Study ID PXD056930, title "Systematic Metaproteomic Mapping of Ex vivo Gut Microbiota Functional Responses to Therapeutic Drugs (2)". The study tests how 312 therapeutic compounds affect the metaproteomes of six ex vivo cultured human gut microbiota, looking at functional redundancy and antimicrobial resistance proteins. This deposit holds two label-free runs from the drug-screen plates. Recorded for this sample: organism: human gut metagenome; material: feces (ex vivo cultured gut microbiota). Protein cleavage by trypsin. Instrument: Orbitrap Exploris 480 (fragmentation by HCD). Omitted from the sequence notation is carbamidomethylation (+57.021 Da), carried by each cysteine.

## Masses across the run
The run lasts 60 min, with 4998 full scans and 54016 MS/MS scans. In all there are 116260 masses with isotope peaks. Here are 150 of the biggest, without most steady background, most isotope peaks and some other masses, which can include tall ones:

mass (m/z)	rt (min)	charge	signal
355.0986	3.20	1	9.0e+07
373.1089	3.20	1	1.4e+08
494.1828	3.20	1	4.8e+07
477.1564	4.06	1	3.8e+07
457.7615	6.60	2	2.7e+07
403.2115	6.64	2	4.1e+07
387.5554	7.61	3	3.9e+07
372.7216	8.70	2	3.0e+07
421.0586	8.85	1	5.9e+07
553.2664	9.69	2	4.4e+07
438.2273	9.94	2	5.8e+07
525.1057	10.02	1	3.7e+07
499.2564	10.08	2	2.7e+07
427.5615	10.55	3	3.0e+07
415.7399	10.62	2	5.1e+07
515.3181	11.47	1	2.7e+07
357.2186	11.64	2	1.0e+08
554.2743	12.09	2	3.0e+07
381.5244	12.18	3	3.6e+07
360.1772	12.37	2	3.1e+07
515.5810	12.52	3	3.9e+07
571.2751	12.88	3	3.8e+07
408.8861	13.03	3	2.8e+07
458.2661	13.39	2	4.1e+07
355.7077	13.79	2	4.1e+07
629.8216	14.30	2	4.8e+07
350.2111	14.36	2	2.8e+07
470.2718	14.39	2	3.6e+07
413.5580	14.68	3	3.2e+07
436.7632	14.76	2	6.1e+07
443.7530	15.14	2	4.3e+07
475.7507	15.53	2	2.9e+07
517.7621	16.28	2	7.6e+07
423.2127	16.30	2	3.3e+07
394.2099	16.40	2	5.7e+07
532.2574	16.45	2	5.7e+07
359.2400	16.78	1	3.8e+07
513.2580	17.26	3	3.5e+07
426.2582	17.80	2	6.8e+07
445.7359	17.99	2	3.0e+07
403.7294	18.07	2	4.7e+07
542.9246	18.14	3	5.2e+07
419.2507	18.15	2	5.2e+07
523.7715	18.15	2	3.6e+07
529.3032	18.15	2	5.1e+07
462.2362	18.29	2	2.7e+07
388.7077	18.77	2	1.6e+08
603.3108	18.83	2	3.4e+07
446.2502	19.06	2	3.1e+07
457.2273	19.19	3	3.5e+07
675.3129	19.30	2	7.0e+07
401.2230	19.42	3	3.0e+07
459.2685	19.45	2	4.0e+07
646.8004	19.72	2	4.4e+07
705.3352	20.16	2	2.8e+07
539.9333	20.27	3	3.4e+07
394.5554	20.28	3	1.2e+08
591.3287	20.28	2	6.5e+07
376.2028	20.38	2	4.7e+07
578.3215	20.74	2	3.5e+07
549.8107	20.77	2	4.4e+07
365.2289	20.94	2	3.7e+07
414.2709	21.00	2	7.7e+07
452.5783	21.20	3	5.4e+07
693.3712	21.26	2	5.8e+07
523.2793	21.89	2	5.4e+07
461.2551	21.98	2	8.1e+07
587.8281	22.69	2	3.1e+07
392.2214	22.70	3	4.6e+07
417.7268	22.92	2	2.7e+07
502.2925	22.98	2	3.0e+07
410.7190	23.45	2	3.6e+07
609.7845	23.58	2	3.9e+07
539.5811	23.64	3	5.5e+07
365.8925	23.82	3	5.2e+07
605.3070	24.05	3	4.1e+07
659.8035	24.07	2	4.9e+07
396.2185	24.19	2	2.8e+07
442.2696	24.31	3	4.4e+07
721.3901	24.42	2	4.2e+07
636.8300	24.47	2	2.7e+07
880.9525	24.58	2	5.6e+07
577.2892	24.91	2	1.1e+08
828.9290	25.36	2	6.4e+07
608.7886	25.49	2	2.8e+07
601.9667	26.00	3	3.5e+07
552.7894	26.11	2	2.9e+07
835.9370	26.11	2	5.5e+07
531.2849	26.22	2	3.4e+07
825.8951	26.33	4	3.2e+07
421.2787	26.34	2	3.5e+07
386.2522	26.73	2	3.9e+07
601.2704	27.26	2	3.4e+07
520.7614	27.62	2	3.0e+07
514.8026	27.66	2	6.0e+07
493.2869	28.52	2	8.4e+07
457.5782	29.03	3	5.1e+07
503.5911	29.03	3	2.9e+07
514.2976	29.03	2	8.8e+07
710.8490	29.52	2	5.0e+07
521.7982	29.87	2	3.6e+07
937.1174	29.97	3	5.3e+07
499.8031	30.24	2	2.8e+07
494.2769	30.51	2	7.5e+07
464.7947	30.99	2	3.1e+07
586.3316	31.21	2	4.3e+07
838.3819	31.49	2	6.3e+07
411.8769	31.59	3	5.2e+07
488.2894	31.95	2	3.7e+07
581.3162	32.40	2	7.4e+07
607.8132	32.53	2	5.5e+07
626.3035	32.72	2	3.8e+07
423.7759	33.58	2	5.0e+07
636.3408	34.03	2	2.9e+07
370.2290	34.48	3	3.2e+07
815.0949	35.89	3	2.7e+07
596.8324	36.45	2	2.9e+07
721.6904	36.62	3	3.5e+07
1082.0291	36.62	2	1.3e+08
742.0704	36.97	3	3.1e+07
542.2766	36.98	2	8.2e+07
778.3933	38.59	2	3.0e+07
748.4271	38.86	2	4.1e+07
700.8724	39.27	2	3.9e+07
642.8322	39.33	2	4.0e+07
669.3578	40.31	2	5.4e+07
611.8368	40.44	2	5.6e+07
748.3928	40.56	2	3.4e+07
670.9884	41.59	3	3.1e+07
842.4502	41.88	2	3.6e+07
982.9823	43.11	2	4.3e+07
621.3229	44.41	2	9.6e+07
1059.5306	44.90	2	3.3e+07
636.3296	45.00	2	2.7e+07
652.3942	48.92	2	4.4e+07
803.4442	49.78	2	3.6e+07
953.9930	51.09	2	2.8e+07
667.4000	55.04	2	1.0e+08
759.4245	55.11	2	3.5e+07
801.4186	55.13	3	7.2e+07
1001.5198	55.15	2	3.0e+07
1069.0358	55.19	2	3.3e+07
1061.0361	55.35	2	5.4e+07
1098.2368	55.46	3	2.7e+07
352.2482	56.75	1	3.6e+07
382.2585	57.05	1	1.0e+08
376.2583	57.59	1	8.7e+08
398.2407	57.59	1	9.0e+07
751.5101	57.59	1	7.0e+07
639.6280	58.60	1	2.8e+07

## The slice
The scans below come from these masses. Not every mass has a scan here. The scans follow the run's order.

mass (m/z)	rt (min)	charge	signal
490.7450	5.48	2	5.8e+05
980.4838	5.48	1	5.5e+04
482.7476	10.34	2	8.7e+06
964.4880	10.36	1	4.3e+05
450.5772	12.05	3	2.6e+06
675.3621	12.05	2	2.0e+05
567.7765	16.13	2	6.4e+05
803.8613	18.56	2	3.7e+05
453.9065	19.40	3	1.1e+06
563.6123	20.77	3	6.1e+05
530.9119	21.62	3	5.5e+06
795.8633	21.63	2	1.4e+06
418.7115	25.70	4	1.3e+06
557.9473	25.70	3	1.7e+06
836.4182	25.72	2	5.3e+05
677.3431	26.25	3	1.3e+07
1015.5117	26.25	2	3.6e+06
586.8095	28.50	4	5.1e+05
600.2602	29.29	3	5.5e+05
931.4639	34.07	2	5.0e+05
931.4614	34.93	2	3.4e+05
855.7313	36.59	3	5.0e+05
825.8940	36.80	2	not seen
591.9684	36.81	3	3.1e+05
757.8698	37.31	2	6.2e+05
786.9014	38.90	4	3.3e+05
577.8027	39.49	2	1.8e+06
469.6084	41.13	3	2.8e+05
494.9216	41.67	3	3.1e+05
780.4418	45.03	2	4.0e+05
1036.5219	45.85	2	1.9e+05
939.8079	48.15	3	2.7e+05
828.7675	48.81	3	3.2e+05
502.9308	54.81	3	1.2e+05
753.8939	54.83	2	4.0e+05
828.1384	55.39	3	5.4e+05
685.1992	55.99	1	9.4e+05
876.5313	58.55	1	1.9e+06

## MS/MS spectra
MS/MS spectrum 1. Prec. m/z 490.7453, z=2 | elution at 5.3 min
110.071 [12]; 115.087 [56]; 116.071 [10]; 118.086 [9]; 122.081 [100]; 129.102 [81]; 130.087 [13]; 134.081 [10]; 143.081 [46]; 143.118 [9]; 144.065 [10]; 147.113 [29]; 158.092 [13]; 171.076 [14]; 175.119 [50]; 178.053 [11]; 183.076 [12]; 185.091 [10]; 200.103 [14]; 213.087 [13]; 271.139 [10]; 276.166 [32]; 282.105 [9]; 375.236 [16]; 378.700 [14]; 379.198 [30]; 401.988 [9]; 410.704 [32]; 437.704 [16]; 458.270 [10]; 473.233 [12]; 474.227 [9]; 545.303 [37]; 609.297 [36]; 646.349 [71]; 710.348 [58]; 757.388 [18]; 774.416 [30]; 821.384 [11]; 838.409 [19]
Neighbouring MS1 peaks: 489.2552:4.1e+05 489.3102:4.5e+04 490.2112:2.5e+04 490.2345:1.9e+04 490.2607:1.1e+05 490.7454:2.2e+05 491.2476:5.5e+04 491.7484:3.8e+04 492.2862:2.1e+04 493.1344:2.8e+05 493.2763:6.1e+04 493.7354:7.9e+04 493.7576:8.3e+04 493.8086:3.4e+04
Leading candidate: AAQTSM[Oxidation]VTR [confident, 99%]
What each peak is: 115.087 -> a2, 143.081 -> b2, 158.092 -> y1-NH3, 175.119 -> y1, 271.139 -> b3, 276.166 -> y2, 375.236 -> y3, 410.704 -> y7-H2O++, 458.270 -> y4-CH4SO, 545.303 -> y5-CH4SO, 609.297 -> y5, 646.349 -> y6-CH4SO, 710.348 -> y6, 821.384 -> y7-NH3, 838.409 -> y7

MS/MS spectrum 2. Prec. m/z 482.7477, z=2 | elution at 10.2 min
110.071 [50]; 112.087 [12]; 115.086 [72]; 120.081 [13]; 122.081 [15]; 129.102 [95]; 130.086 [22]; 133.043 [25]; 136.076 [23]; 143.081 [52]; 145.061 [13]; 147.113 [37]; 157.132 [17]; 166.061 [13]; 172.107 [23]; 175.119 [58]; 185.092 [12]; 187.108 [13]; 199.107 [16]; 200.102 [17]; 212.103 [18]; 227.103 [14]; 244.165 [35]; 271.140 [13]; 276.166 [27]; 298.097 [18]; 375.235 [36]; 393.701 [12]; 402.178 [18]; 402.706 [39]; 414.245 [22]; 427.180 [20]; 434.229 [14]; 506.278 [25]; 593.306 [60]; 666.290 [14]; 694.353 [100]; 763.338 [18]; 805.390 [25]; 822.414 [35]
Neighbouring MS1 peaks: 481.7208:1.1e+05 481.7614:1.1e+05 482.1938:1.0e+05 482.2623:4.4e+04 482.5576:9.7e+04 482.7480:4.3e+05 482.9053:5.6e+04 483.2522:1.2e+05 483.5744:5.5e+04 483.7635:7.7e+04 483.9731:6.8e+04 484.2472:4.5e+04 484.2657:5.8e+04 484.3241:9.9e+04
Relative to scan 1, this peptide measures about 16.00 Da lighter. The peaks in common include that scan's b2, b3, y1, y2 and y3. Shifted by that mass: scan 1's y5 to 593.306, y6 to 694.353, y7 to 822.414.
Leading candidate: AAQTSMVTR [confident, 99%]
What each peak is: 112.087 -> immonium R-NH3, 115.086 -> a2, 143.081 -> b2, 172.107 -> int(AQ-CO), 175.119 -> y1, 200.102 -> int(AQ), 271.140 -> b3, 276.166 -> y2, 375.235 -> y3, 402.706 -> y7-H2O++, 506.278 -> y4, 593.306 -> y5, 694.353 -> y6, 805.390 -> y7-NH3, 822.414 -> y7

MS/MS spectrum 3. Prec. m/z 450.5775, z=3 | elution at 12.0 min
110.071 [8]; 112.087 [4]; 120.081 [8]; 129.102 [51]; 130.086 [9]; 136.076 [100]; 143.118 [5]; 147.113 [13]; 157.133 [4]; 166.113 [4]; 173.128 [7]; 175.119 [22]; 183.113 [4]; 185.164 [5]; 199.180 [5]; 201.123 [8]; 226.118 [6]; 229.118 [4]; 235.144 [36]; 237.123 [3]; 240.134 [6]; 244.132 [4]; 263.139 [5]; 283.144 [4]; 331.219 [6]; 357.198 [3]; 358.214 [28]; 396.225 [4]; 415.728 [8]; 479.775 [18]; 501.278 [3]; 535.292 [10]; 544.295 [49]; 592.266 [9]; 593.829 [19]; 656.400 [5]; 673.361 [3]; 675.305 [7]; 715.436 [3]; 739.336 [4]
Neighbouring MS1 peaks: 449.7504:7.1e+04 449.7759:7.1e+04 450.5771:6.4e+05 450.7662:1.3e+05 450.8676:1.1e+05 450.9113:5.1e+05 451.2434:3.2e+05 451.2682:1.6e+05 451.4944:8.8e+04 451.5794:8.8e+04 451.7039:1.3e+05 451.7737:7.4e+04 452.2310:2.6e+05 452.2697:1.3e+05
Leading candidate: YVEKDAALERR [confident, 99%]
What each peak is: 112.087 -> immonium R-NH3, 136.076 -> immonium Y, 166.113 -> y2++, 175.119 -> y1, 201.123 -> int(VE-CO), 229.118 -> int(VE), 235.144 -> a2, 263.139 -> b2, 331.219 -> y2, 358.214 -> y6++, 396.225 -> y10+++, 415.728 -> y7++, 479.775 -> y8++, 535.292 -> y9-H2O++, 544.295 -> y9++, 593.829 -> y10++

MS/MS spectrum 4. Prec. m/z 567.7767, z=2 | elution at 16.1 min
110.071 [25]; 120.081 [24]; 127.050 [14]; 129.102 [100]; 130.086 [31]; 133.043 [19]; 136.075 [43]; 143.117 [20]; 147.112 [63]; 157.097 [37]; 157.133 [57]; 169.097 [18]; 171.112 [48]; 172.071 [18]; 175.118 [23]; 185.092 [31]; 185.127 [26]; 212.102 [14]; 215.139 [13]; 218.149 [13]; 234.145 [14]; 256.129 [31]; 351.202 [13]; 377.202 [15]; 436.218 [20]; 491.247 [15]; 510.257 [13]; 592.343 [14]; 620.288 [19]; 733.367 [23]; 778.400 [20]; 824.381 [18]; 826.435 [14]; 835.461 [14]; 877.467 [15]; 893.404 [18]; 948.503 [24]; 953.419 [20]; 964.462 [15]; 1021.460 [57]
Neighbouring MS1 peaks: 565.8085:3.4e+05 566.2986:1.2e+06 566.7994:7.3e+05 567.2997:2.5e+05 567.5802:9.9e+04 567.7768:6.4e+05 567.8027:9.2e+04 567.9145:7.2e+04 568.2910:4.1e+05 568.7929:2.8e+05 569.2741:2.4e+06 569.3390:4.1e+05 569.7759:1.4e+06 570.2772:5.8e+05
Leading candidate: IGACLEQESK [confident, 99%]
What each peak is: 129.102 -> y1-H2O, 130.086 -> y1-NH3, 133.043 -> immonium C(cam), 143.117 -> a2, 147.112 -> y1, 171.112 -> b2, 234.145 -> y2, 491.247 -> y4, 620.288 -> y5, 733.367 -> y6, 893.404 -> y7, 1021.460 -> y9

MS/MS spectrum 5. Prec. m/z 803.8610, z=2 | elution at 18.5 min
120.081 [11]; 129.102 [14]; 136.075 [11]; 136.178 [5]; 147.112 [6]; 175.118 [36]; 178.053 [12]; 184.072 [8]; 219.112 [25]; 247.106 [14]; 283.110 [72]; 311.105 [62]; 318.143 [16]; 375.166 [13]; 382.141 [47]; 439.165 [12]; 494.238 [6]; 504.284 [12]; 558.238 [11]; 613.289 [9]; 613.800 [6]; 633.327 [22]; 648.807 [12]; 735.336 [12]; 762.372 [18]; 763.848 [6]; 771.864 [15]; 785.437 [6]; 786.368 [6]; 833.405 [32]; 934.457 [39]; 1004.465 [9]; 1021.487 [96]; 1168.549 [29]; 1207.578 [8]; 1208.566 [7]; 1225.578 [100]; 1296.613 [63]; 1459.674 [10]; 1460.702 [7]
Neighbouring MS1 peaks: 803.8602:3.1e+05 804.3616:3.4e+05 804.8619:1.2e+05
Leading candidate: M[Oxidation]YAGFSTAEESNKR [confident, 99%]
What each peak is: 120.081 -> immonium F, 136.075 -> immonium Y, 175.118 -> y1, 247.106 -> b2-CH4SO, 283.110 -> a2, 311.105 -> b2, 318.143 -> b3-CH4SO, 375.166 -> b4-CH4SO, 382.141 -> b3, 439.165 -> b4, 504.284 -> y4, 613.289 -> y11++, 633.327 -> y5, 648.807 -> y12++, 762.372 -> y6, 771.864 -> parent-CH4SO++, 833.405 -> y7, 934.457 -> y8, 1004.465 -> y9-NH3, 1021.487 -> y9, 1168.549 -> y10, 1207.578 -> y11-H2O, 1225.578 -> y11, 1296.613 -> y12, 1459.674 -> y13

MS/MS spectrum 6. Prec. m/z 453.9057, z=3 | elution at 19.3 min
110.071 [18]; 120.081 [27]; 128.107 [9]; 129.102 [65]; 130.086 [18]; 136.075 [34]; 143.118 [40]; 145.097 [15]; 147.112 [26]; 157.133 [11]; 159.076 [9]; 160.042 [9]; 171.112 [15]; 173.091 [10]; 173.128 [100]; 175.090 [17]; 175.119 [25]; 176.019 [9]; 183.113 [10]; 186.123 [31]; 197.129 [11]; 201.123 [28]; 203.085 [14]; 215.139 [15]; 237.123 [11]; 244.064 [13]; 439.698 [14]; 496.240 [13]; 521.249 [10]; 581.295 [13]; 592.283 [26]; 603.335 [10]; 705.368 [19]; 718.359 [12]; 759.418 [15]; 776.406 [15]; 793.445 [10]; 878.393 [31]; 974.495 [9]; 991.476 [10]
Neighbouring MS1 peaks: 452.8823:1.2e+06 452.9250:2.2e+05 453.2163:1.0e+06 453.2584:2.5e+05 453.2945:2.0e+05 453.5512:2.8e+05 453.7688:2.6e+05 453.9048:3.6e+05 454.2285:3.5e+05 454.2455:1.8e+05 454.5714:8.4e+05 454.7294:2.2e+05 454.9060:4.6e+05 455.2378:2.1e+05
Leading candidate: NVTAGASPMDIKR [fairly confident, 90%]
What each peak is: 175.119 -> y1, 186.123 -> a2, 759.418 -> y6, 974.495 -> y9

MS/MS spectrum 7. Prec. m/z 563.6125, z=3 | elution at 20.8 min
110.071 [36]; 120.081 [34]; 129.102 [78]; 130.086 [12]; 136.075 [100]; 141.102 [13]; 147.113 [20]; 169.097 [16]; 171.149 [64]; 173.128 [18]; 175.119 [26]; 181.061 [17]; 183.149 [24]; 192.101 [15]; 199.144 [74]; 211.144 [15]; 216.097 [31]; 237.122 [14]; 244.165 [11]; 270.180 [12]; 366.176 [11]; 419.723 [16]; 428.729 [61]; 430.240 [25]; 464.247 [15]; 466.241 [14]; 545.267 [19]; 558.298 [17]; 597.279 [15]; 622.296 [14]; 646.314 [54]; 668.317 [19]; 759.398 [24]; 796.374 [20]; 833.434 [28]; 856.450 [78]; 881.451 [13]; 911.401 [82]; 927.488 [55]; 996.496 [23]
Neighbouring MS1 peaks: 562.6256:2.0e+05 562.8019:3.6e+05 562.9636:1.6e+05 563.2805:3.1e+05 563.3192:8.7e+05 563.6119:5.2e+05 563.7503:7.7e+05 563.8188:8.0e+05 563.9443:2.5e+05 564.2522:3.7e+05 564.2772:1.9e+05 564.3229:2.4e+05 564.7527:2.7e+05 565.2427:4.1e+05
Leading candidate: YTDLHLSHVAQM[Oxidation]TR picked at isotope +1 [doubtful, 30%]
What each peak is: 110.071 -> immonium H, 136.075 -> immonium Y, 175.119 -> y1, 237.122 -> a2, 558.298 -> y5-CH4SO, 622.296 -> y5

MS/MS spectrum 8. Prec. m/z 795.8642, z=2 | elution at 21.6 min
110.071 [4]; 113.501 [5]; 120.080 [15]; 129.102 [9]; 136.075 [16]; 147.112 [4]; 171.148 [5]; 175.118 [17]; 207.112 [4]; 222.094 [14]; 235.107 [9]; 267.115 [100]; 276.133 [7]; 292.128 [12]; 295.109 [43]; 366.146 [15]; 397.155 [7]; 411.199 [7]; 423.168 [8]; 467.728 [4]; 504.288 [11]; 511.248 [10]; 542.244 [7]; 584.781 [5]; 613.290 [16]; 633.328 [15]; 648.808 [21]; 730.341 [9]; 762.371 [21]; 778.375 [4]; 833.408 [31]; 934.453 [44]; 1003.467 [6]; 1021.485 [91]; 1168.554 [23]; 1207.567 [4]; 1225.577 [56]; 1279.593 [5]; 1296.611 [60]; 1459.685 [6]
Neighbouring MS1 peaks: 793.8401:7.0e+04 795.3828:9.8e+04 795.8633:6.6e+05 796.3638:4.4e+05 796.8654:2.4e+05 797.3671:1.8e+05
Relative to scan 5, the neutral mass is about 15.99 Da lighter. Shared peaks include that scan's y8, y9, y10, y11, y11++, y12, y12++ and y13. Shifted by that mass: scan 5's b2 to 295.109, b3 to 366.146, b4 to 423.168.
Leading candidate: MYAGFSTAEESNKR [confident, 99%]
What each peak is: 120.080 -> immonium F, 136.075 -> immonium Y, 175.118 -> y1, 207.112 -> int(YA-CO), 235.107 -> int(YA), 267.115 -> a2, 276.133 -> int(AGF), 292.128 -> int(YAG), 295.109 -> b2, 366.146 -> b3, 423.168 -> b4, 467.728 -> y8++, 504.288 -> y4, 511.248 -> y9++, 584.781 -> y10++, 613.290 -> y11++, 633.328 -> y5, 648.808 -> y12++, 730.341 -> y13++, 762.371 -> y6, 833.408 -> y7, 934.453 -> y8, 1003.467 -> y9-H2O, 1021.485 -> y9, 1168.554 -> y10, 1207.567 -> y11-H2O, 1225.577 -> y11, 1279.593 -> y12-NH3, 1296.611 -> y12, 1459.685 -> y13

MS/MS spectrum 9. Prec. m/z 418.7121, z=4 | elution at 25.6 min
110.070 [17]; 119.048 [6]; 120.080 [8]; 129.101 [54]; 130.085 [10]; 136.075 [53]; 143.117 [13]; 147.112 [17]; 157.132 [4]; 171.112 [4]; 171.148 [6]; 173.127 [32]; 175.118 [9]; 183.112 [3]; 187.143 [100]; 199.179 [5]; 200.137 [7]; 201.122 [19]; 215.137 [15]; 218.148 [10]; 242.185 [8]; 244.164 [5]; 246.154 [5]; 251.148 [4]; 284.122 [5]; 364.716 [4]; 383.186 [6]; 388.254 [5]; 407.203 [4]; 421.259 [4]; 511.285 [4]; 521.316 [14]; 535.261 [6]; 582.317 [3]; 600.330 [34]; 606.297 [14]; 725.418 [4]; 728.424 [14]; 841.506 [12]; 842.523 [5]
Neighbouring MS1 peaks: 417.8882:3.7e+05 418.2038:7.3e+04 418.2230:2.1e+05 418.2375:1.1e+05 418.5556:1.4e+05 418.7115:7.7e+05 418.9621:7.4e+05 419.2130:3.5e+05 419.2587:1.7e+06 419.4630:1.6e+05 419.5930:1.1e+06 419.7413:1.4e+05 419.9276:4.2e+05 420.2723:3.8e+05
Leading candidate: YTDLHLSHVAQMTR [fairly confident, 90%]
What each peak is: 110.070 -> immonium H, 136.075 -> immonium Y, 175.118 -> y1, 407.203 -> y3, 535.261 -> y4, 606.297 -> y5

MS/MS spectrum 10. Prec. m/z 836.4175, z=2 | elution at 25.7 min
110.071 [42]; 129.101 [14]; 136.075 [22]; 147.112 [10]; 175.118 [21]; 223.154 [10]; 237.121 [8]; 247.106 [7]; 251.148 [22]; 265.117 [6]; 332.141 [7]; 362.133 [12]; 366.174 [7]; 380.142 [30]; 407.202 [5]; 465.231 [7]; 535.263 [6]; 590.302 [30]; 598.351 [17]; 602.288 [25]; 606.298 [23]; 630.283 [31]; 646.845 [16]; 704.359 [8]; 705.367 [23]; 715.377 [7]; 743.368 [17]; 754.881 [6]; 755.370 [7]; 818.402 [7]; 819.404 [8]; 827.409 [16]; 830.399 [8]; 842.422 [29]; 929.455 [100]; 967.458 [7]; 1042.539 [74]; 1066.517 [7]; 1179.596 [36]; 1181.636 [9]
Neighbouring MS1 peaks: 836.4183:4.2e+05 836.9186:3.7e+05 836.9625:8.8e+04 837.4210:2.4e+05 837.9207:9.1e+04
The same neutral mass as scan 9, at another charge and at about the same time. The peaks in common include that scan's y1, y3, y4 and y5.
Leading candidate: YTDLHLSHVAQMTR [confident, 99%]
What each peak is: 110.071 -> immonium H, 136.075 -> immonium Y, 175.118 -> y1, 223.154 -> int(LH-CO), 237.121 -> a2, 247.106 -> b2-H2O, 251.148 -> int(LH), 265.117 -> b2, 362.133 -> b3-H2O, 366.174 -> int(DLH), 380.142 -> b3, 407.202 -> y3, 465.231 -> y8++, 535.263 -> y4, 590.302 -> y10++, 602.288 -> a5, 606.298 -> y5, 630.283 -> b5, 646.845 -> y11++, 704.359 -> y12++, 705.367 -> y6, 743.368 -> b6, 754.881 -> y13++, 827.409 -> parent-H2O++, 830.399 -> b7, 842.422 -> y7, 929.455 -> y8, 967.458 -> b8, 1042.539 -> y9, 1066.517 -> b9, 1179.596 -> y10

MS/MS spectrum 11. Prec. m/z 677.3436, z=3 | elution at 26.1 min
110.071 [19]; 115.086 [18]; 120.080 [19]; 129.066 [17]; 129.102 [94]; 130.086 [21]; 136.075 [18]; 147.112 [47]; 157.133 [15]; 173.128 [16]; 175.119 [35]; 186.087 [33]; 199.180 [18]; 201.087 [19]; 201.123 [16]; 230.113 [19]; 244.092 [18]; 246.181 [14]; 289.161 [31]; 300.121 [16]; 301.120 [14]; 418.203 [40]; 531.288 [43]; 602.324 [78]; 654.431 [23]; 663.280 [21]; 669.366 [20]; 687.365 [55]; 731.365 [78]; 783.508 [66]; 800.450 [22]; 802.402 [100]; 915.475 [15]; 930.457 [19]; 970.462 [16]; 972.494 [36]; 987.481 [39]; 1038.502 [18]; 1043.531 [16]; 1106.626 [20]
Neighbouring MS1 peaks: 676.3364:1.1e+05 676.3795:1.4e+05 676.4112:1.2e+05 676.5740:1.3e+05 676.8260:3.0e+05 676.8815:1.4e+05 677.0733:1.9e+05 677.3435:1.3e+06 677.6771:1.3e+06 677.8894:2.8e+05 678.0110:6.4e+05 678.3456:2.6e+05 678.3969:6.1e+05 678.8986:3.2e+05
Leading candidate: KENTTIIDGAGQAEAIENR [confident, 99%]
What each peak is: 129.066 -> int(GA), 175.119 -> y1, 186.087 -> int(GQ), 201.087 -> int(AE), 244.092 -> int(EN), 289.161 -> y2, 418.203 -> y3, 531.288 -> y4, 602.324 -> y5, 687.365 -> b6, 731.365 -> y6, 800.450 -> b7, 802.402 -> y7, 915.475 -> b8, 930.457 -> y8, 970.462 -> y9-NH3, 972.494 -> b9, 987.481 -> y9, 1043.531 -> b10

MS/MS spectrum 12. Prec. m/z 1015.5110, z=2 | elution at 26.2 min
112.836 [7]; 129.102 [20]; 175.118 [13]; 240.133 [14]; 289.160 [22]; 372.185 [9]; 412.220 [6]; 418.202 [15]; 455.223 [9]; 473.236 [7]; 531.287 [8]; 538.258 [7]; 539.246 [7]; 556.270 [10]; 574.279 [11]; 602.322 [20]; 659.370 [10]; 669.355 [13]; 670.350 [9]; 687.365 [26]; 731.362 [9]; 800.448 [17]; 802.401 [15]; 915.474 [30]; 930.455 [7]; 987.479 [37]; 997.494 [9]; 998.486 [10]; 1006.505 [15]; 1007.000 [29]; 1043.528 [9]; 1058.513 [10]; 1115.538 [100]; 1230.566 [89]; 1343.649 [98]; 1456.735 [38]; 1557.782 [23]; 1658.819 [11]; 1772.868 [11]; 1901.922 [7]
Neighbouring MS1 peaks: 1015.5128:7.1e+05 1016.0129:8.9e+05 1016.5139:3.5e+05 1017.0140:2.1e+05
The same neutral mass as scan 11, in a different charge state and at about the same time. Recurring here: scan 11's y2, y3, y4, y5, y6, y7, y8 and y9.
Leading candidate: KENTTIIDGAGQAEAIENR [confident, 99%]
What each peak is: 175.118 -> y1, 240.133 -> b2-H2O, 289.160 -> y2, 372.185 -> b3, 418.202 -> y3, 455.223 -> b4-H2O, 473.236 -> b4, 531.287 -> y4, 556.270 -> b5-H2O, 574.279 -> b5, 602.322 -> y5, 659.370 -> a6, 669.355 -> b6-H2O, 687.365 -> b6, 731.362 -> y6, 800.448 -> b7, 802.401 -> y7, 915.474 -> b8, 930.455 -> y8, 987.479 -> y9, 1006.505 -> parent-H2O++, 1007.000 -> parent-NH3++, 1043.528 -> b10, 1058.513 -> y10, 1115.538 -> y11, 1230.566 -> y12, 1343.649 -> y13, 1456.735 -> y14, 1557.782 -> y15, 1658.819 -> y16, 1772.868 -> y17, 1901.922 -> y18

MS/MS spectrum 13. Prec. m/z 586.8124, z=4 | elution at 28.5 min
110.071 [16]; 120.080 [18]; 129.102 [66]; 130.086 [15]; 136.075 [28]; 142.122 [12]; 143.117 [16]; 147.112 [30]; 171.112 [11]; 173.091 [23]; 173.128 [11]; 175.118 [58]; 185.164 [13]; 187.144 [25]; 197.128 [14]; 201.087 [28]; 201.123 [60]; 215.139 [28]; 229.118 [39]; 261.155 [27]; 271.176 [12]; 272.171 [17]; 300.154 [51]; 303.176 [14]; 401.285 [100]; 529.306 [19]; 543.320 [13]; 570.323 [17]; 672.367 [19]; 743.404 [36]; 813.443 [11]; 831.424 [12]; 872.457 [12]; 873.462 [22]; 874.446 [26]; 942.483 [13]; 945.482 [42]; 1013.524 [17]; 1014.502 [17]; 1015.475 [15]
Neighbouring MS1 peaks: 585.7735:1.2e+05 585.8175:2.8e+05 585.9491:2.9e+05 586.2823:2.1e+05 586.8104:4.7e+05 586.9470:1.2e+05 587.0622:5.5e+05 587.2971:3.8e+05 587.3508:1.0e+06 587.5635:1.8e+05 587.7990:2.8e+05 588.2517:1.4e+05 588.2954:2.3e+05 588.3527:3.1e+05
Leading candidate: LTETVKTESGTALAESHDITIK [tentative, 60%]
What each peak is: 110.071 -> immonium H, 129.102 -> y1-H2O, 130.086 -> y1-NH3, 147.112 -> y1, 187.144 -> a2, 197.128 -> b2-H2O, 215.139 -> b2, 813.443 -> y7, 942.483 -> y8, 1013.524 -> y9

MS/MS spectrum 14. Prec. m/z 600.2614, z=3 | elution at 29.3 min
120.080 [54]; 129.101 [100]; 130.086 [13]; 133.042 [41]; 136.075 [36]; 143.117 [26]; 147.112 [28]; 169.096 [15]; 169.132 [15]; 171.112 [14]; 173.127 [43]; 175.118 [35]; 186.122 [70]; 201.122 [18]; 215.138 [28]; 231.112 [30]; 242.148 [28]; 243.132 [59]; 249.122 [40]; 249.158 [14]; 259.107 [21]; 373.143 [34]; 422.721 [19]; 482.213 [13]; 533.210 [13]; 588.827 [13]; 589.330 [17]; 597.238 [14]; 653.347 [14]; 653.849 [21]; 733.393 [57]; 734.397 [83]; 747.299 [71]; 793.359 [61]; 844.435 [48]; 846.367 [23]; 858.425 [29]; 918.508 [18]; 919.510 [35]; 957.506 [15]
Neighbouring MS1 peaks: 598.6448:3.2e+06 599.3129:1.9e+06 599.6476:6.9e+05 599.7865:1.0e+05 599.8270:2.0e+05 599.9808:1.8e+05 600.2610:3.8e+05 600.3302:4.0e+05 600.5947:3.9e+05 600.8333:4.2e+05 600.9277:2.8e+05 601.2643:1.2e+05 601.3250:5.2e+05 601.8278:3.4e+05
Leading candidate: RTDCVDVCPVDCFR [confident, 99%]
What each peak is: 120.080 -> immonium F, 133.042 -> immonium C(cam), 175.118 -> y1, 482.213 -> y3, 533.210 -> b4, 597.238 -> y4, 747.299 -> b6, 793.359 -> y6, 846.367 -> b7

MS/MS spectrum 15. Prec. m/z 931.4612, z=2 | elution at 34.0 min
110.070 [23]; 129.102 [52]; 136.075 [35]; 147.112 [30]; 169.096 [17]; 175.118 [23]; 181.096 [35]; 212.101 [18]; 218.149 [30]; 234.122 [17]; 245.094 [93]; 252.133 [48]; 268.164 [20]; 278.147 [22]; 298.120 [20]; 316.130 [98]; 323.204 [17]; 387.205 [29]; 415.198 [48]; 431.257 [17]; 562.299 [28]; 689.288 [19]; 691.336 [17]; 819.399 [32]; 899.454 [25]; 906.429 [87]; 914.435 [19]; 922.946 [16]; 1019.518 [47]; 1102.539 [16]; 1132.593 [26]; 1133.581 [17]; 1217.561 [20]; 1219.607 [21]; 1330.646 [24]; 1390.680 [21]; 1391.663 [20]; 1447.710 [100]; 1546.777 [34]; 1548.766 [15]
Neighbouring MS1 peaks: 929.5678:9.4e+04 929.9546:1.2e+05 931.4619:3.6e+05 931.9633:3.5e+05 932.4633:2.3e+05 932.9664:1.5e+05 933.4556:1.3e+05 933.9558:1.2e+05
Leading candidate: M[Oxidation]PAVGGNSLISGAEMNVAK [confident, 99%]
What each peak is: 129.102 -> y1-H2O, 147.112 -> y1, 169.096 -> int(PA), 181.096 -> b2-CH4SO, 218.149 -> y2, 245.094 -> b2, 252.133 -> b3-CH4SO, 268.164 -> int(PAV), 298.120 -> b3-H2O, 316.130 -> b3, 387.205 -> a4, 415.198 -> b4, 431.257 -> y4, 562.299 -> y5, 691.336 -> y6, 819.399 -> y8, 899.454 -> parent-CH4SO++, 906.429 -> y9, 922.946 -> parent-NH3++, 1019.518 -> y10, 1132.593 -> y11, 1390.680 -> y14, 1447.710 -> y15, 1546.777 -> y16

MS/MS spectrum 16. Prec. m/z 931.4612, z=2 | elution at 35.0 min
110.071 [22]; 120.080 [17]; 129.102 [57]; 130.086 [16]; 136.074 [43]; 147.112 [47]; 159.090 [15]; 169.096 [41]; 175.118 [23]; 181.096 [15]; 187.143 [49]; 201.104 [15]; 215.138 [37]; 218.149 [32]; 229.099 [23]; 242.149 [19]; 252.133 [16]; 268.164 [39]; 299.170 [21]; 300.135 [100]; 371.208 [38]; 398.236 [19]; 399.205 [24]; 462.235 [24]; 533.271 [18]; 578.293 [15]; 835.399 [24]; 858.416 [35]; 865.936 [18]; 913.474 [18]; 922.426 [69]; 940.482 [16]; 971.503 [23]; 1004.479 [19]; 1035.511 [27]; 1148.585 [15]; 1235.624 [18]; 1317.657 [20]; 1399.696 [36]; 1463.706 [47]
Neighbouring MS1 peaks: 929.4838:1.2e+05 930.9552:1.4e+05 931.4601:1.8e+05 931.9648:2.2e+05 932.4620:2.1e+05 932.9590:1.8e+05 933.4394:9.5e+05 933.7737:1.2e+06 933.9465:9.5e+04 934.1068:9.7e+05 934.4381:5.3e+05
Leading candidate: MPAVGGNSLISGAEM[Oxidation]NVAK [confident, 99%]
What each peak is: 129.102 -> y1-H2O, 130.086 -> y1-NH3, 147.112 -> y1, 169.096 -> int(PA), 201.104 -> a2, 218.149 -> y2, 229.099 -> b2, 268.164 -> int(PAV), 300.135 -> b3, 371.208 -> a4, 399.205 -> b4, 578.293 -> y5, 835.399 -> y8, 865.936 -> y18++, 922.426 -> y9, 940.482 -> b10, 1035.511 -> y10, 1148.585 -> y11, 1235.624 -> y12, 1463.706 -> y15

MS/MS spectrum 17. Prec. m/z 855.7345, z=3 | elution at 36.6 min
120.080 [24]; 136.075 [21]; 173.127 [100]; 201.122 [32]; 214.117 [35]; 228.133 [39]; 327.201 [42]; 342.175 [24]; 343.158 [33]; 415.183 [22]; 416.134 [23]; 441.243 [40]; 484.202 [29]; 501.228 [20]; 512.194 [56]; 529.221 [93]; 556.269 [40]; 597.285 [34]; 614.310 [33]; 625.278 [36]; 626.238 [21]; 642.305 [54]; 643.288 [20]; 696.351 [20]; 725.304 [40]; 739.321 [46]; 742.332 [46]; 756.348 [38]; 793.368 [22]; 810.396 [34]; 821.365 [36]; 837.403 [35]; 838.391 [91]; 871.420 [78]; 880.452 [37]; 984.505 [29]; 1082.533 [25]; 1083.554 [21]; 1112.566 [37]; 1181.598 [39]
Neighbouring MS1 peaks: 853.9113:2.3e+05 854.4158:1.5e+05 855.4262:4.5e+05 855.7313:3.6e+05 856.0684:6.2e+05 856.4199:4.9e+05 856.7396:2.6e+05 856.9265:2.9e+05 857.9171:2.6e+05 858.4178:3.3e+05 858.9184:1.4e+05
Leading candidate: TVDTNCDPDVIDHVIPANDDAIR [tentative, 60%]
What each peak is: 173.127 -> a2, 201.122 -> b2, 871.420 -> y8, 880.452 -> y16++, 984.505 -> y9

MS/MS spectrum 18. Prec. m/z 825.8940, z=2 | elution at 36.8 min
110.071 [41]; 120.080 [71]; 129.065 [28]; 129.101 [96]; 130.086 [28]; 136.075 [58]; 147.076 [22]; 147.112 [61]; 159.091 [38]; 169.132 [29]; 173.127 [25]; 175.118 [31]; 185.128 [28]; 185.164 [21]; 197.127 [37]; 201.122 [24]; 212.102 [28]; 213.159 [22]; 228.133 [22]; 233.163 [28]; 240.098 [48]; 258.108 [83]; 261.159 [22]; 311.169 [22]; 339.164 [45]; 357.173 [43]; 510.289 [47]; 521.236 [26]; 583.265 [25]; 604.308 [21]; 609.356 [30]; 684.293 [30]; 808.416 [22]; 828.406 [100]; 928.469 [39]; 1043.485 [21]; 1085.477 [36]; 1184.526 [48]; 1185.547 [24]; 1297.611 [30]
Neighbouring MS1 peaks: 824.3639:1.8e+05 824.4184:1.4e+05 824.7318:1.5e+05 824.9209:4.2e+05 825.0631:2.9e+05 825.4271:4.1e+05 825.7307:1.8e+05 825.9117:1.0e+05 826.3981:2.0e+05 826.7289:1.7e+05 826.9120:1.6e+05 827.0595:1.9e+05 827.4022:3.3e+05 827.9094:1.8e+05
Leading candidate: EAGIVGMGGAGFPTCVK [tentative, 40%]; alternatively EAGVIGMGGAGFPTCVK [doubtful, 10%]
These differ by one swap of neighbours.
What each peak is (first sequence): 120.080 -> immonium F, 129.101 -> y1-H2O, 130.086 -> y1-NH3, 147.112 -> y1, 240.098 -> b3-H2O, 258.108 -> b3, 604.308 -> y5, 808.416 -> y7

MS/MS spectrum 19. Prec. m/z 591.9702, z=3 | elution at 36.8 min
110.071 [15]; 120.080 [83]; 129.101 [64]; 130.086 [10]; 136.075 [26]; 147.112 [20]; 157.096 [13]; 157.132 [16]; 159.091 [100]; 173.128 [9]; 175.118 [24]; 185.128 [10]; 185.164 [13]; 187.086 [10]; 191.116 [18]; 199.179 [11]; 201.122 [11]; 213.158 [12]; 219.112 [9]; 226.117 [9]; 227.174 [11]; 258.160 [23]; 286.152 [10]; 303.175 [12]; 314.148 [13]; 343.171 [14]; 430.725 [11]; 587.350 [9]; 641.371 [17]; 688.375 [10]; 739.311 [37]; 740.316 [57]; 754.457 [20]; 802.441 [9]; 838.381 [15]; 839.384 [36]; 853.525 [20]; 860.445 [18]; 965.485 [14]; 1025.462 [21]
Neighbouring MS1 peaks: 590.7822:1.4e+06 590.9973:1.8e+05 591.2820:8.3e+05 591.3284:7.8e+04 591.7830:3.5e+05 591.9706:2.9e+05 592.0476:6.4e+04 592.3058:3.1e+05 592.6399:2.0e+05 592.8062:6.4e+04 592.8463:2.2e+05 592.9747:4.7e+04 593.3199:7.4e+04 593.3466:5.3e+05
Leading candidate: NKSELAEAESQLEAVR [tentative, 60%]
What each peak is: 175.118 -> y1, 226.117 -> b2-NH3, 587.350 -> y5, 802.441 -> y7

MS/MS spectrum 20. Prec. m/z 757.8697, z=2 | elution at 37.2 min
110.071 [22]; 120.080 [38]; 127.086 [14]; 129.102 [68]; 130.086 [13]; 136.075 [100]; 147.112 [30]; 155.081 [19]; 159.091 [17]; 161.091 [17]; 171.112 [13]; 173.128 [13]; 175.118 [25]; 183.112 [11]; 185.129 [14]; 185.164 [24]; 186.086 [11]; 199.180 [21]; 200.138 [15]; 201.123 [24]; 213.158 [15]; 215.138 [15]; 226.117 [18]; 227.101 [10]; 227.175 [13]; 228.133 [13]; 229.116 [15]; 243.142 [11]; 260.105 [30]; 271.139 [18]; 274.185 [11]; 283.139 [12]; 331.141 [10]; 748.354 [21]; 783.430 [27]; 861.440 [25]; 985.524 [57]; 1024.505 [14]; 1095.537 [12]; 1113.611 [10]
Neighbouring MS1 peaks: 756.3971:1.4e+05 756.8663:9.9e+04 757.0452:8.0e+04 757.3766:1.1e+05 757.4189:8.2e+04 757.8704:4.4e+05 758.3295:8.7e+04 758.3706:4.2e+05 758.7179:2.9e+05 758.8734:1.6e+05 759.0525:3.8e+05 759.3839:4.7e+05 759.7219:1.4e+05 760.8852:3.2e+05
Leading candidate: IAGQQSYIYAMQAA [fairly confident, 90%]
What each peak is: 136.075 -> immonium Y, 161.091 -> y2, 185.129 -> b2, 271.139 -> y3-H2O, 331.141 -> int(AMQ), 748.354 -> b7, 861.440 -> b8, 1024.505 -> b9, 1095.537 -> b10

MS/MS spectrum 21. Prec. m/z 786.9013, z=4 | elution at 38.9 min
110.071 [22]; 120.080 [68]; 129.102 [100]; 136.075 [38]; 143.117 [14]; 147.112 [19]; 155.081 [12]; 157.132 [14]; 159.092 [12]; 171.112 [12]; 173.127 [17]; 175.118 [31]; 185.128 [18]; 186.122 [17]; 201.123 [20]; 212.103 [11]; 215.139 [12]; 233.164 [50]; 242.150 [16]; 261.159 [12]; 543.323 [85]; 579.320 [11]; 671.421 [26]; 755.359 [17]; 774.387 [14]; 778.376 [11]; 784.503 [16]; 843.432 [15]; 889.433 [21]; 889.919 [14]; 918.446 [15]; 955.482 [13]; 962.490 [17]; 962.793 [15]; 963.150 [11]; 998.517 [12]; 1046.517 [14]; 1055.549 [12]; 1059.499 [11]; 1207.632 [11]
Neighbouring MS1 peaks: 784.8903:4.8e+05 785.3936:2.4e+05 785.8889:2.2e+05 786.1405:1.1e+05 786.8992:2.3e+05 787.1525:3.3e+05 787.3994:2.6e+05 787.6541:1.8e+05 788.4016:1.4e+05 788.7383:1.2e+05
Leading candidate: FIDELHTVVGAGKTEGSMDAGNMLKPALSR [fairly confident, 90%]
What each peak is: 110.071 -> immonium H, 120.080 -> immonium F, 157.132 -> int(AL-CO), 173.127 -> int(TV-CO), 175.118 -> y1, 185.128 -> int(AL), 186.122 -> int(GK), 201.123 -> int(TV), 233.164 -> a2, 261.159 -> b2, 543.323 -> y5, 579.320 -> y11++, 671.421 -> y6, 755.359 -> b6, 774.387 -> y15++, 784.503 -> y7, 889.433 -> y17++, 955.482 -> b8

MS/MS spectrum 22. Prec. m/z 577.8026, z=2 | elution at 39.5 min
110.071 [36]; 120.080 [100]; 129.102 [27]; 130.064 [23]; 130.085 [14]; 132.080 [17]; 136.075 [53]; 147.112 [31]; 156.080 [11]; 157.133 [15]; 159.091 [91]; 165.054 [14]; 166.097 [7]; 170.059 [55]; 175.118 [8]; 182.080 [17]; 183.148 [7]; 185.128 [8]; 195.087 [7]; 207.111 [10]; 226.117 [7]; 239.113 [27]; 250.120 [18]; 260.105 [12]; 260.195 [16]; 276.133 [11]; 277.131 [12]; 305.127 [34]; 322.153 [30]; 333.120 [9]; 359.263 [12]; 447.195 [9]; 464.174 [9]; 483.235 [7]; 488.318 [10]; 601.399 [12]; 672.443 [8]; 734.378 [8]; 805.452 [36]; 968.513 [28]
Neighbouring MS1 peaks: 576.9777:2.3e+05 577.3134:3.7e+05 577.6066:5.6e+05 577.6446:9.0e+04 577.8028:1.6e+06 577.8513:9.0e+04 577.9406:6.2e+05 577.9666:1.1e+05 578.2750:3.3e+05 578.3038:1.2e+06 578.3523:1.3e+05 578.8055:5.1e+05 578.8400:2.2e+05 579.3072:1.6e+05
Leading candidate: WYGNFQVLK [confident, 99%]
What each peak is: 120.080 -> immonium F, 129.102 -> y1-H2O, 130.085 -> y1-NH3, 136.075 -> immonium Y, 147.112 -> y1, 159.091 -> immonium W, 260.195 -> y2, 276.133 -> int(FQ), 322.153 -> a2, 359.263 -> y3, 447.195 -> int(GNFQ), 805.452 -> y7, 968.513 -> y8

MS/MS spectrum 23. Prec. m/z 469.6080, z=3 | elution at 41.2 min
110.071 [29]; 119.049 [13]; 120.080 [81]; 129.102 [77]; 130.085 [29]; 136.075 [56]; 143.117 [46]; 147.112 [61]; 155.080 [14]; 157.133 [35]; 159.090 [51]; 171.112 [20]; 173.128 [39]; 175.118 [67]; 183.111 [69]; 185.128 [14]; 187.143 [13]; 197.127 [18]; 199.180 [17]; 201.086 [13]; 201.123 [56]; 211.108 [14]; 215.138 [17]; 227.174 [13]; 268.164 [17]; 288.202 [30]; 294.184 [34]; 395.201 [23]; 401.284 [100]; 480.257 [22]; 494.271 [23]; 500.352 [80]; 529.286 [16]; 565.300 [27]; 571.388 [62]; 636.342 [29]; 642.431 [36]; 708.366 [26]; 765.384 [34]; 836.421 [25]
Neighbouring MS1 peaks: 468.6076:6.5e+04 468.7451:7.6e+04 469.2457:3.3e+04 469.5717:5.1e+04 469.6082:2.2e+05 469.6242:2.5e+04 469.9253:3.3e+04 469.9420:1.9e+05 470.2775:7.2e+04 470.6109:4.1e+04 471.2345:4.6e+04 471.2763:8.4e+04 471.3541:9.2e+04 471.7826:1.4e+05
Leading candidate: SLGHVAAEAAVLLR [confident, 99%]
What each peak is: 110.071 -> immonium H, 143.117 -> int(LG-CO), 171.112 -> int(LG), 173.128 -> a2, 175.118 -> y1, 183.111 -> b2-H2O, 199.180 -> int(LL-CO), 201.086 -> int(AE), 201.123 -> b2, 227.174 -> int(LL), 288.202 -> y2, 395.201 -> b4, 401.284 -> y3, 494.271 -> b5, 500.352 -> y4, 565.300 -> b6, 571.388 -> y5, 636.342 -> b7, 642.431 -> y6, 765.384 -> b8, 836.421 -> b9

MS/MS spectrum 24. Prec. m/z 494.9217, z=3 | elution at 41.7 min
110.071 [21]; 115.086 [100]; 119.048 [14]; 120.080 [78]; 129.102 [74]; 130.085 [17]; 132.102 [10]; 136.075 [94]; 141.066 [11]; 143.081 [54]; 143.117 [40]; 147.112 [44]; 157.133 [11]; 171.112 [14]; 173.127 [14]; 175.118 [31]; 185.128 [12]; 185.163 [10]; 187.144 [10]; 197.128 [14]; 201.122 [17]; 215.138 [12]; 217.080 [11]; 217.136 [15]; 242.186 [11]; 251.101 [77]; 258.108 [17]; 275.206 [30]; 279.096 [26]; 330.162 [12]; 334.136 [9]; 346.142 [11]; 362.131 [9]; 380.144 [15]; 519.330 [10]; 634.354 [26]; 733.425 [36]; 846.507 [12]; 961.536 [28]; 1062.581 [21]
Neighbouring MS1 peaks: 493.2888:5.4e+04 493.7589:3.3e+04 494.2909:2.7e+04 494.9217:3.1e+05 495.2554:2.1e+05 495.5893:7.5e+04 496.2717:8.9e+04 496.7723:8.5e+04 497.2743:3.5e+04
Leading candidate: AADYTDIVDMIKK [confident, 99%]
What each peak is: 115.086 -> a2, 129.102 -> y1-H2O, 130.085 -> y1-NH3, 136.075 -> immonium Y, 143.081 -> b2, 147.112 -> y1, 217.080 -> int(TD), 242.186 -> int(IK), 251.101 -> int(DY-CO), 258.108 -> b3, 275.206 -> y2, 279.096 -> int(DY), 330.162 -> int(TDI), 346.142 -> int(VDM), 362.131 -> int(DYT-H2O), 380.144 -> int(DYT), 519.330 -> y4, 634.354 -> y5, 733.425 -> y6, 846.507 -> y7, 961.536 -> y8, 1062.581 -> y9

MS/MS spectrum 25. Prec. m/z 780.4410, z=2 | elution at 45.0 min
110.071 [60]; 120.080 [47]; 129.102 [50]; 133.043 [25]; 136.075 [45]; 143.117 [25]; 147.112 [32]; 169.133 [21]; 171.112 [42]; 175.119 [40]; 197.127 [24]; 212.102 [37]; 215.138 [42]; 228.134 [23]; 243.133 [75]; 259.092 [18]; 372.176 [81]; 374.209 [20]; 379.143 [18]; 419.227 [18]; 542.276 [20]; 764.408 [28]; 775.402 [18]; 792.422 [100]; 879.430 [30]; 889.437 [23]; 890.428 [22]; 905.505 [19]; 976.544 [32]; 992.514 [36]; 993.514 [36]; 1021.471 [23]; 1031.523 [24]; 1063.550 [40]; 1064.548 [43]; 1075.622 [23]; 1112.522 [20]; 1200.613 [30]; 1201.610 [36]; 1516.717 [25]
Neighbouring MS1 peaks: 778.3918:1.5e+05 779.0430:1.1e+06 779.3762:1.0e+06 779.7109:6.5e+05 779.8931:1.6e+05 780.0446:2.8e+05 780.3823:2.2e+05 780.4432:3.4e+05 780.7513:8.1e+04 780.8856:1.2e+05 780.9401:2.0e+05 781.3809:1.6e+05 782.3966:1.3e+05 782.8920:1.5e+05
Leading candidate: IEEIVAIPYLANSK [confident, 99%]
What each peak is: 129.102 -> y1-H2O, 136.075 -> immonium Y, 147.112 -> y1, 215.138 -> a2, 243.133 -> b2, 372.176 -> b3, 374.209 -> int(IPY), 419.227 -> y4, 775.402 -> y7-NH3, 792.422 -> y7, 905.505 -> y8, 976.544 -> y9, 1075.622 -> y10
Looks chimeric with: IGGTCAFIDAEHALDVQYAQR/3 at m/z 779.04, with 171.112 -> b2, 175.119 -> y1, 228.134 -> b3, 764.408 -> y6, 879.430 -> y7, 992.514 -> y8, 1063.550 -> y9, 1200.613 -> y10

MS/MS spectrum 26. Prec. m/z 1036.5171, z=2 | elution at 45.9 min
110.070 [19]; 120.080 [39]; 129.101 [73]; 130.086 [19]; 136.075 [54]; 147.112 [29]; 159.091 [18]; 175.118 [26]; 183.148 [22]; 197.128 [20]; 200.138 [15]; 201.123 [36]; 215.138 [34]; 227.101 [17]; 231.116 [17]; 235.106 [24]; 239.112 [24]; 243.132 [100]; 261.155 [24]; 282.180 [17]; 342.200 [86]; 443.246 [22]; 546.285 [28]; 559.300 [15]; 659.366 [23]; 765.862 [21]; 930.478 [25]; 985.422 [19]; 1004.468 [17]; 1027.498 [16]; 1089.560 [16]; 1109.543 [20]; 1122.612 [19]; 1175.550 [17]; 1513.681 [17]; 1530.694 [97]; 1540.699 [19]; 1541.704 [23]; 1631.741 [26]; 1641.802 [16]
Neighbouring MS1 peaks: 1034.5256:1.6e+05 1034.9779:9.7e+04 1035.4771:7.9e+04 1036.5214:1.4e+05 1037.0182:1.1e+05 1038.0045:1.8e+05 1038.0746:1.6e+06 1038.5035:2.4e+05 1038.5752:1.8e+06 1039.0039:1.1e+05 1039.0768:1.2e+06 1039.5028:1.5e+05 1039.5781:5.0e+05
Leading candidate: LEVVTPEENMGDVIGDLNK [confident, 99%]
What each peak is: 129.101 -> y1-H2O, 130.086 -> y1-NH3, 147.112 -> y1, 201.123 -> int(VT), 215.138 -> a2, 227.101 -> int(PE), 243.132 -> b2, 261.155 -> y2, 342.200 -> b3, 546.285 -> y5, 659.366 -> y6, 765.862 -> y14++, 930.478 -> y9, 1027.498 -> parent-H2O++, 1175.550 -> y11, 1513.681 -> y14-NH3, 1530.694 -> y14, 1631.741 -> y15

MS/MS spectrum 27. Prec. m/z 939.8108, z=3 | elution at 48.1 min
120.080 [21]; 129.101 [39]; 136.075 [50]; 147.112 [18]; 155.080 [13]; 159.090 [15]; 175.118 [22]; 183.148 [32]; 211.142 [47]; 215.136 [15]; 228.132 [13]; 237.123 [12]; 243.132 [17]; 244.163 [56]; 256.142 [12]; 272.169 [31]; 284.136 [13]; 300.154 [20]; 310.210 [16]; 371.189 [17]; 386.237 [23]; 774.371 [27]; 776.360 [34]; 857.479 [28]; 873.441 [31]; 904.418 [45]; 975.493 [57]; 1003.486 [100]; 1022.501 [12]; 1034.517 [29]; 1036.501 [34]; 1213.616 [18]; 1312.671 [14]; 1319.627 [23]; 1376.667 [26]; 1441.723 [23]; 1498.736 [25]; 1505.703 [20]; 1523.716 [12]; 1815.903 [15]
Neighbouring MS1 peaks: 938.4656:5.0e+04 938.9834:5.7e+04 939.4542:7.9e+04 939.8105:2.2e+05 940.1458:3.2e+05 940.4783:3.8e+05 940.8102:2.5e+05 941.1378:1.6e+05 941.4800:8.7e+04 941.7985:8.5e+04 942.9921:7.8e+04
Leading candidate: RYINNDQVPLVEGPWYVCELQPK [confident, 99%]
What each peak is: 129.101 -> y1-H2O, 136.075 -> immonium Y, 147.112 -> y1, 155.080 -> int(GP), 159.090 -> immonium W, 183.148 -> int(PL-CO), 211.142 -> int(PL), 215.136 -> int(EL-CO), 228.132 -> int(IN), 243.132 -> int(EL), 244.163 -> y2, 256.142 -> int(PW-CO), 284.136 -> int(PW), 310.210 -> int(VPL), 371.189 -> int(ELQ), 774.371 -> y6, 776.360 -> b6, 873.441 -> y7, 904.418 -> b7, 975.493 -> a8, 1003.486 -> b8, 1022.501 -> b17++, 1036.501 -> y8, 1213.616 -> b10, 1312.671 -> b11, 1319.627 -> y10, 1376.667 -> y11, 1441.723 -> b12, 1498.736 -> b13, 1505.703 -> y12

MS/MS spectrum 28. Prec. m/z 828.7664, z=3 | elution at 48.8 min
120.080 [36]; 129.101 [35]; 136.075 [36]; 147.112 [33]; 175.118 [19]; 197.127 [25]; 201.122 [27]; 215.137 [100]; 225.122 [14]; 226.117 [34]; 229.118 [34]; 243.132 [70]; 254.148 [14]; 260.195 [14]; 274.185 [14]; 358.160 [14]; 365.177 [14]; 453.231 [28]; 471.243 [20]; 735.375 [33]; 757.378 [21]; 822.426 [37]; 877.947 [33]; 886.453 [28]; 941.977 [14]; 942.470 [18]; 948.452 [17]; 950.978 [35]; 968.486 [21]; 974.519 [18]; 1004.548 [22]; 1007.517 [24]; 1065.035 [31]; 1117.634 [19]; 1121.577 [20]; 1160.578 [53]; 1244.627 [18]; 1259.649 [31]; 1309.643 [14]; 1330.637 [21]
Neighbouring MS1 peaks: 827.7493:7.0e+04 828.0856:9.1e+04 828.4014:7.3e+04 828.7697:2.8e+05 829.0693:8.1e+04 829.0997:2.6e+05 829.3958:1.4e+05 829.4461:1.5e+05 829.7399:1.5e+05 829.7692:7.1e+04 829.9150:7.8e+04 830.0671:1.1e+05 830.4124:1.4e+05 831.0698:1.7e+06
Leading candidate: ELLDLEQGLDVVGEAGTREEAIK [confident, 99%]
What each peak is: 129.101 -> y1-H2O, 147.112 -> y1, 201.122 -> int(LD-CO), 215.137 -> a2, 225.122 -> b2-H2O, 229.118 -> int(LD), 243.132 -> b2, 260.195 -> y2, 358.160 -> int(DLE), 453.231 -> b4-H2O, 471.243 -> b4, 822.426 -> y16++, 877.947 -> y17-NH3++, 886.453 -> y17++, 941.977 -> y18-H2O++, 942.470 -> y18-NH3++, 950.978 -> y18++, 974.519 -> y9, 1007.517 -> y19++, 1065.035 -> y20++, 1121.577 -> y21++, 1160.578 -> y11, 1259.649 -> y12

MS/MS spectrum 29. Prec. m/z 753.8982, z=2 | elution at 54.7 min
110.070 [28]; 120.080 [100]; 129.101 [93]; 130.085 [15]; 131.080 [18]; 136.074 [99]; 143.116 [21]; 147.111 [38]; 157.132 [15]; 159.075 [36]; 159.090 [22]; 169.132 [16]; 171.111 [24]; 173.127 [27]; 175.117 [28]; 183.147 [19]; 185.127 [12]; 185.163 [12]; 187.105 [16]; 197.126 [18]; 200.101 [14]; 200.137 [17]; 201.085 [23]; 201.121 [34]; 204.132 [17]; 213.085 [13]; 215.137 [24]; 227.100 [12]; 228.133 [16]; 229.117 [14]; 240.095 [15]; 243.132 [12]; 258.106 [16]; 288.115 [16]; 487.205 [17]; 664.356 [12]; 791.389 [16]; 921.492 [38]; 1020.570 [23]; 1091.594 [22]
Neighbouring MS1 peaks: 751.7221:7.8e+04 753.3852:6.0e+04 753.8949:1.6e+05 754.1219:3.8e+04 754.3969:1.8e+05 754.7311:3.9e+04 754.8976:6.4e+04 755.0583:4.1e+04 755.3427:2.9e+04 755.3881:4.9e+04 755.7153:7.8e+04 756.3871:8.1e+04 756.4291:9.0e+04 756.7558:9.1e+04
Leading candidate: SAEQAVSAVFEALGK [fairly confident, 90%]
What each peak is: 120.080 -> immonium F, 129.101 -> y1-H2O, 130.085 -> y1-NH3, 131.080 -> a2, 147.111 -> y1, 159.075 -> b2, 187.105 -> y2-NH3, 204.132 -> y2, 288.115 -> b3, 487.205 -> b5, 664.356 -> y6, 921.492 -> y9, 1020.570 -> y10, 1091.594 -> y11

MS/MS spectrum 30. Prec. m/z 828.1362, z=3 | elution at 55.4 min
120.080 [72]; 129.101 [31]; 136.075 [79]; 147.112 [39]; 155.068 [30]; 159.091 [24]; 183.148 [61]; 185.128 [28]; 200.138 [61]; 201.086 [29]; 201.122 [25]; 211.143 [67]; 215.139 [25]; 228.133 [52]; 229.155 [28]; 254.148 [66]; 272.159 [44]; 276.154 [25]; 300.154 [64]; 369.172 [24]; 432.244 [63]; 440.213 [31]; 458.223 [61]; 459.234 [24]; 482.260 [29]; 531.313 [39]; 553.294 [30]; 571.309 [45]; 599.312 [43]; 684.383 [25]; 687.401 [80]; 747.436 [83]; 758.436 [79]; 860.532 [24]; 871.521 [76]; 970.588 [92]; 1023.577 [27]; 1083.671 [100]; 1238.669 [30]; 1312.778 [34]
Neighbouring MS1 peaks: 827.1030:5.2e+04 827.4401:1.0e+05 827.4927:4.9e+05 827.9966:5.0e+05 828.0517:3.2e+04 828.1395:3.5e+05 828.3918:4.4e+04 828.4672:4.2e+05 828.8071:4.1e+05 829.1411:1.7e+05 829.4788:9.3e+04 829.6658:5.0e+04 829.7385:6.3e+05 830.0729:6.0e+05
Leading candidate: NLADSPIPLPLISQYLPLQYVK [fairly confident, 90%]
What each peak is: 129.101 -> y1-H2O, 136.075 -> immonium Y, 147.112 -> y1, 200.138 -> a2, 228.133 -> b2, 229.155 -> y2-NH3, 300.154 -> int(LAD), 747.436 -> y6, 1023.577 -> y8, 1238.669 -> y10

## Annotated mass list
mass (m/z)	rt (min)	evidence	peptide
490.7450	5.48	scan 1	AAQTSM[Oxidation]VTR
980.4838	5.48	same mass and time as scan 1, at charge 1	AAQTSM[Oxidation]VTR
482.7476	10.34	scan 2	AAQTSMVTR
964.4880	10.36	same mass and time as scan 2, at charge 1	AAQTSMVTR
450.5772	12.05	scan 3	YVEKDAALERR
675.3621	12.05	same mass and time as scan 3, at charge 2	YVEKDAALERR
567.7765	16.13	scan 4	IGACLEQESK
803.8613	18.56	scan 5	M[Oxidation]YAGFSTAEESNKR
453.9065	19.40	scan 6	NVTAGASPMDIKR
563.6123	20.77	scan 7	YTDLHLSHVAQM[Oxidation]TR picked at isotope +1 (only a guess)
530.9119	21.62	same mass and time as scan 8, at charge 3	MYAGFSTAEESNKR
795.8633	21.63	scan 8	MYAGFSTAEESNKR
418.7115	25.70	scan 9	YTDLHLSHVAQMTR
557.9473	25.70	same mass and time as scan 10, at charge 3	YTDLHLSHVAQMTR
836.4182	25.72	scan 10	YTDLHLSHVAQMTR
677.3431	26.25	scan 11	KENTTIIDGAGQAEAIENR
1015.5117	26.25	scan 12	KENTTIIDGAGQAEAIENR
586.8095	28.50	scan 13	LTETVKTESGTALAESHDITIK (uncertain)
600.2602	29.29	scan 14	RTDCVDVCPVDCFR
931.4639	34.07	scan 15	M[Oxidation]PAVGGNSLISGAEMNVAK
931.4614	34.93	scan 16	MPAVGGNSLISGAEM[Oxidation]NVAK
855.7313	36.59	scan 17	TVDTNCDPDVIDHVIPANDDAIR (uncertain)
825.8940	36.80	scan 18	EAGIVGMGGAGFPTCVK (only a guess)
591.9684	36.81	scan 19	NKSELAEAESQLEAVR (uncertain)
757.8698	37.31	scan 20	IAGQQSYIYAMQAA
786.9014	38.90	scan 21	FIDELHTVVGAGKTEGSMDAGNMLKPALSR
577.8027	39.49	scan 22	WYGNFQVLK
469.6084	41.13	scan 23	SLGHVAAEAAVLLR
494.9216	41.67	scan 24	AADYTDIVDMIKK
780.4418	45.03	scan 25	IEEIVAIPYLANSK
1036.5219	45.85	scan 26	LEVVTPEENMGDVIGDLNK
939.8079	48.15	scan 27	RYINNDQVPLVEGPWYVCELQPK
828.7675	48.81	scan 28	ELLDLEQGLDVVGEAGTREEAIK
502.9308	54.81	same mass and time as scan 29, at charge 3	SAEQAVSAVFEALGK
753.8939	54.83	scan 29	SAEQAVSAVFEALGK
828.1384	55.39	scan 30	NLADSPIPLPLISQYLPLQYVK
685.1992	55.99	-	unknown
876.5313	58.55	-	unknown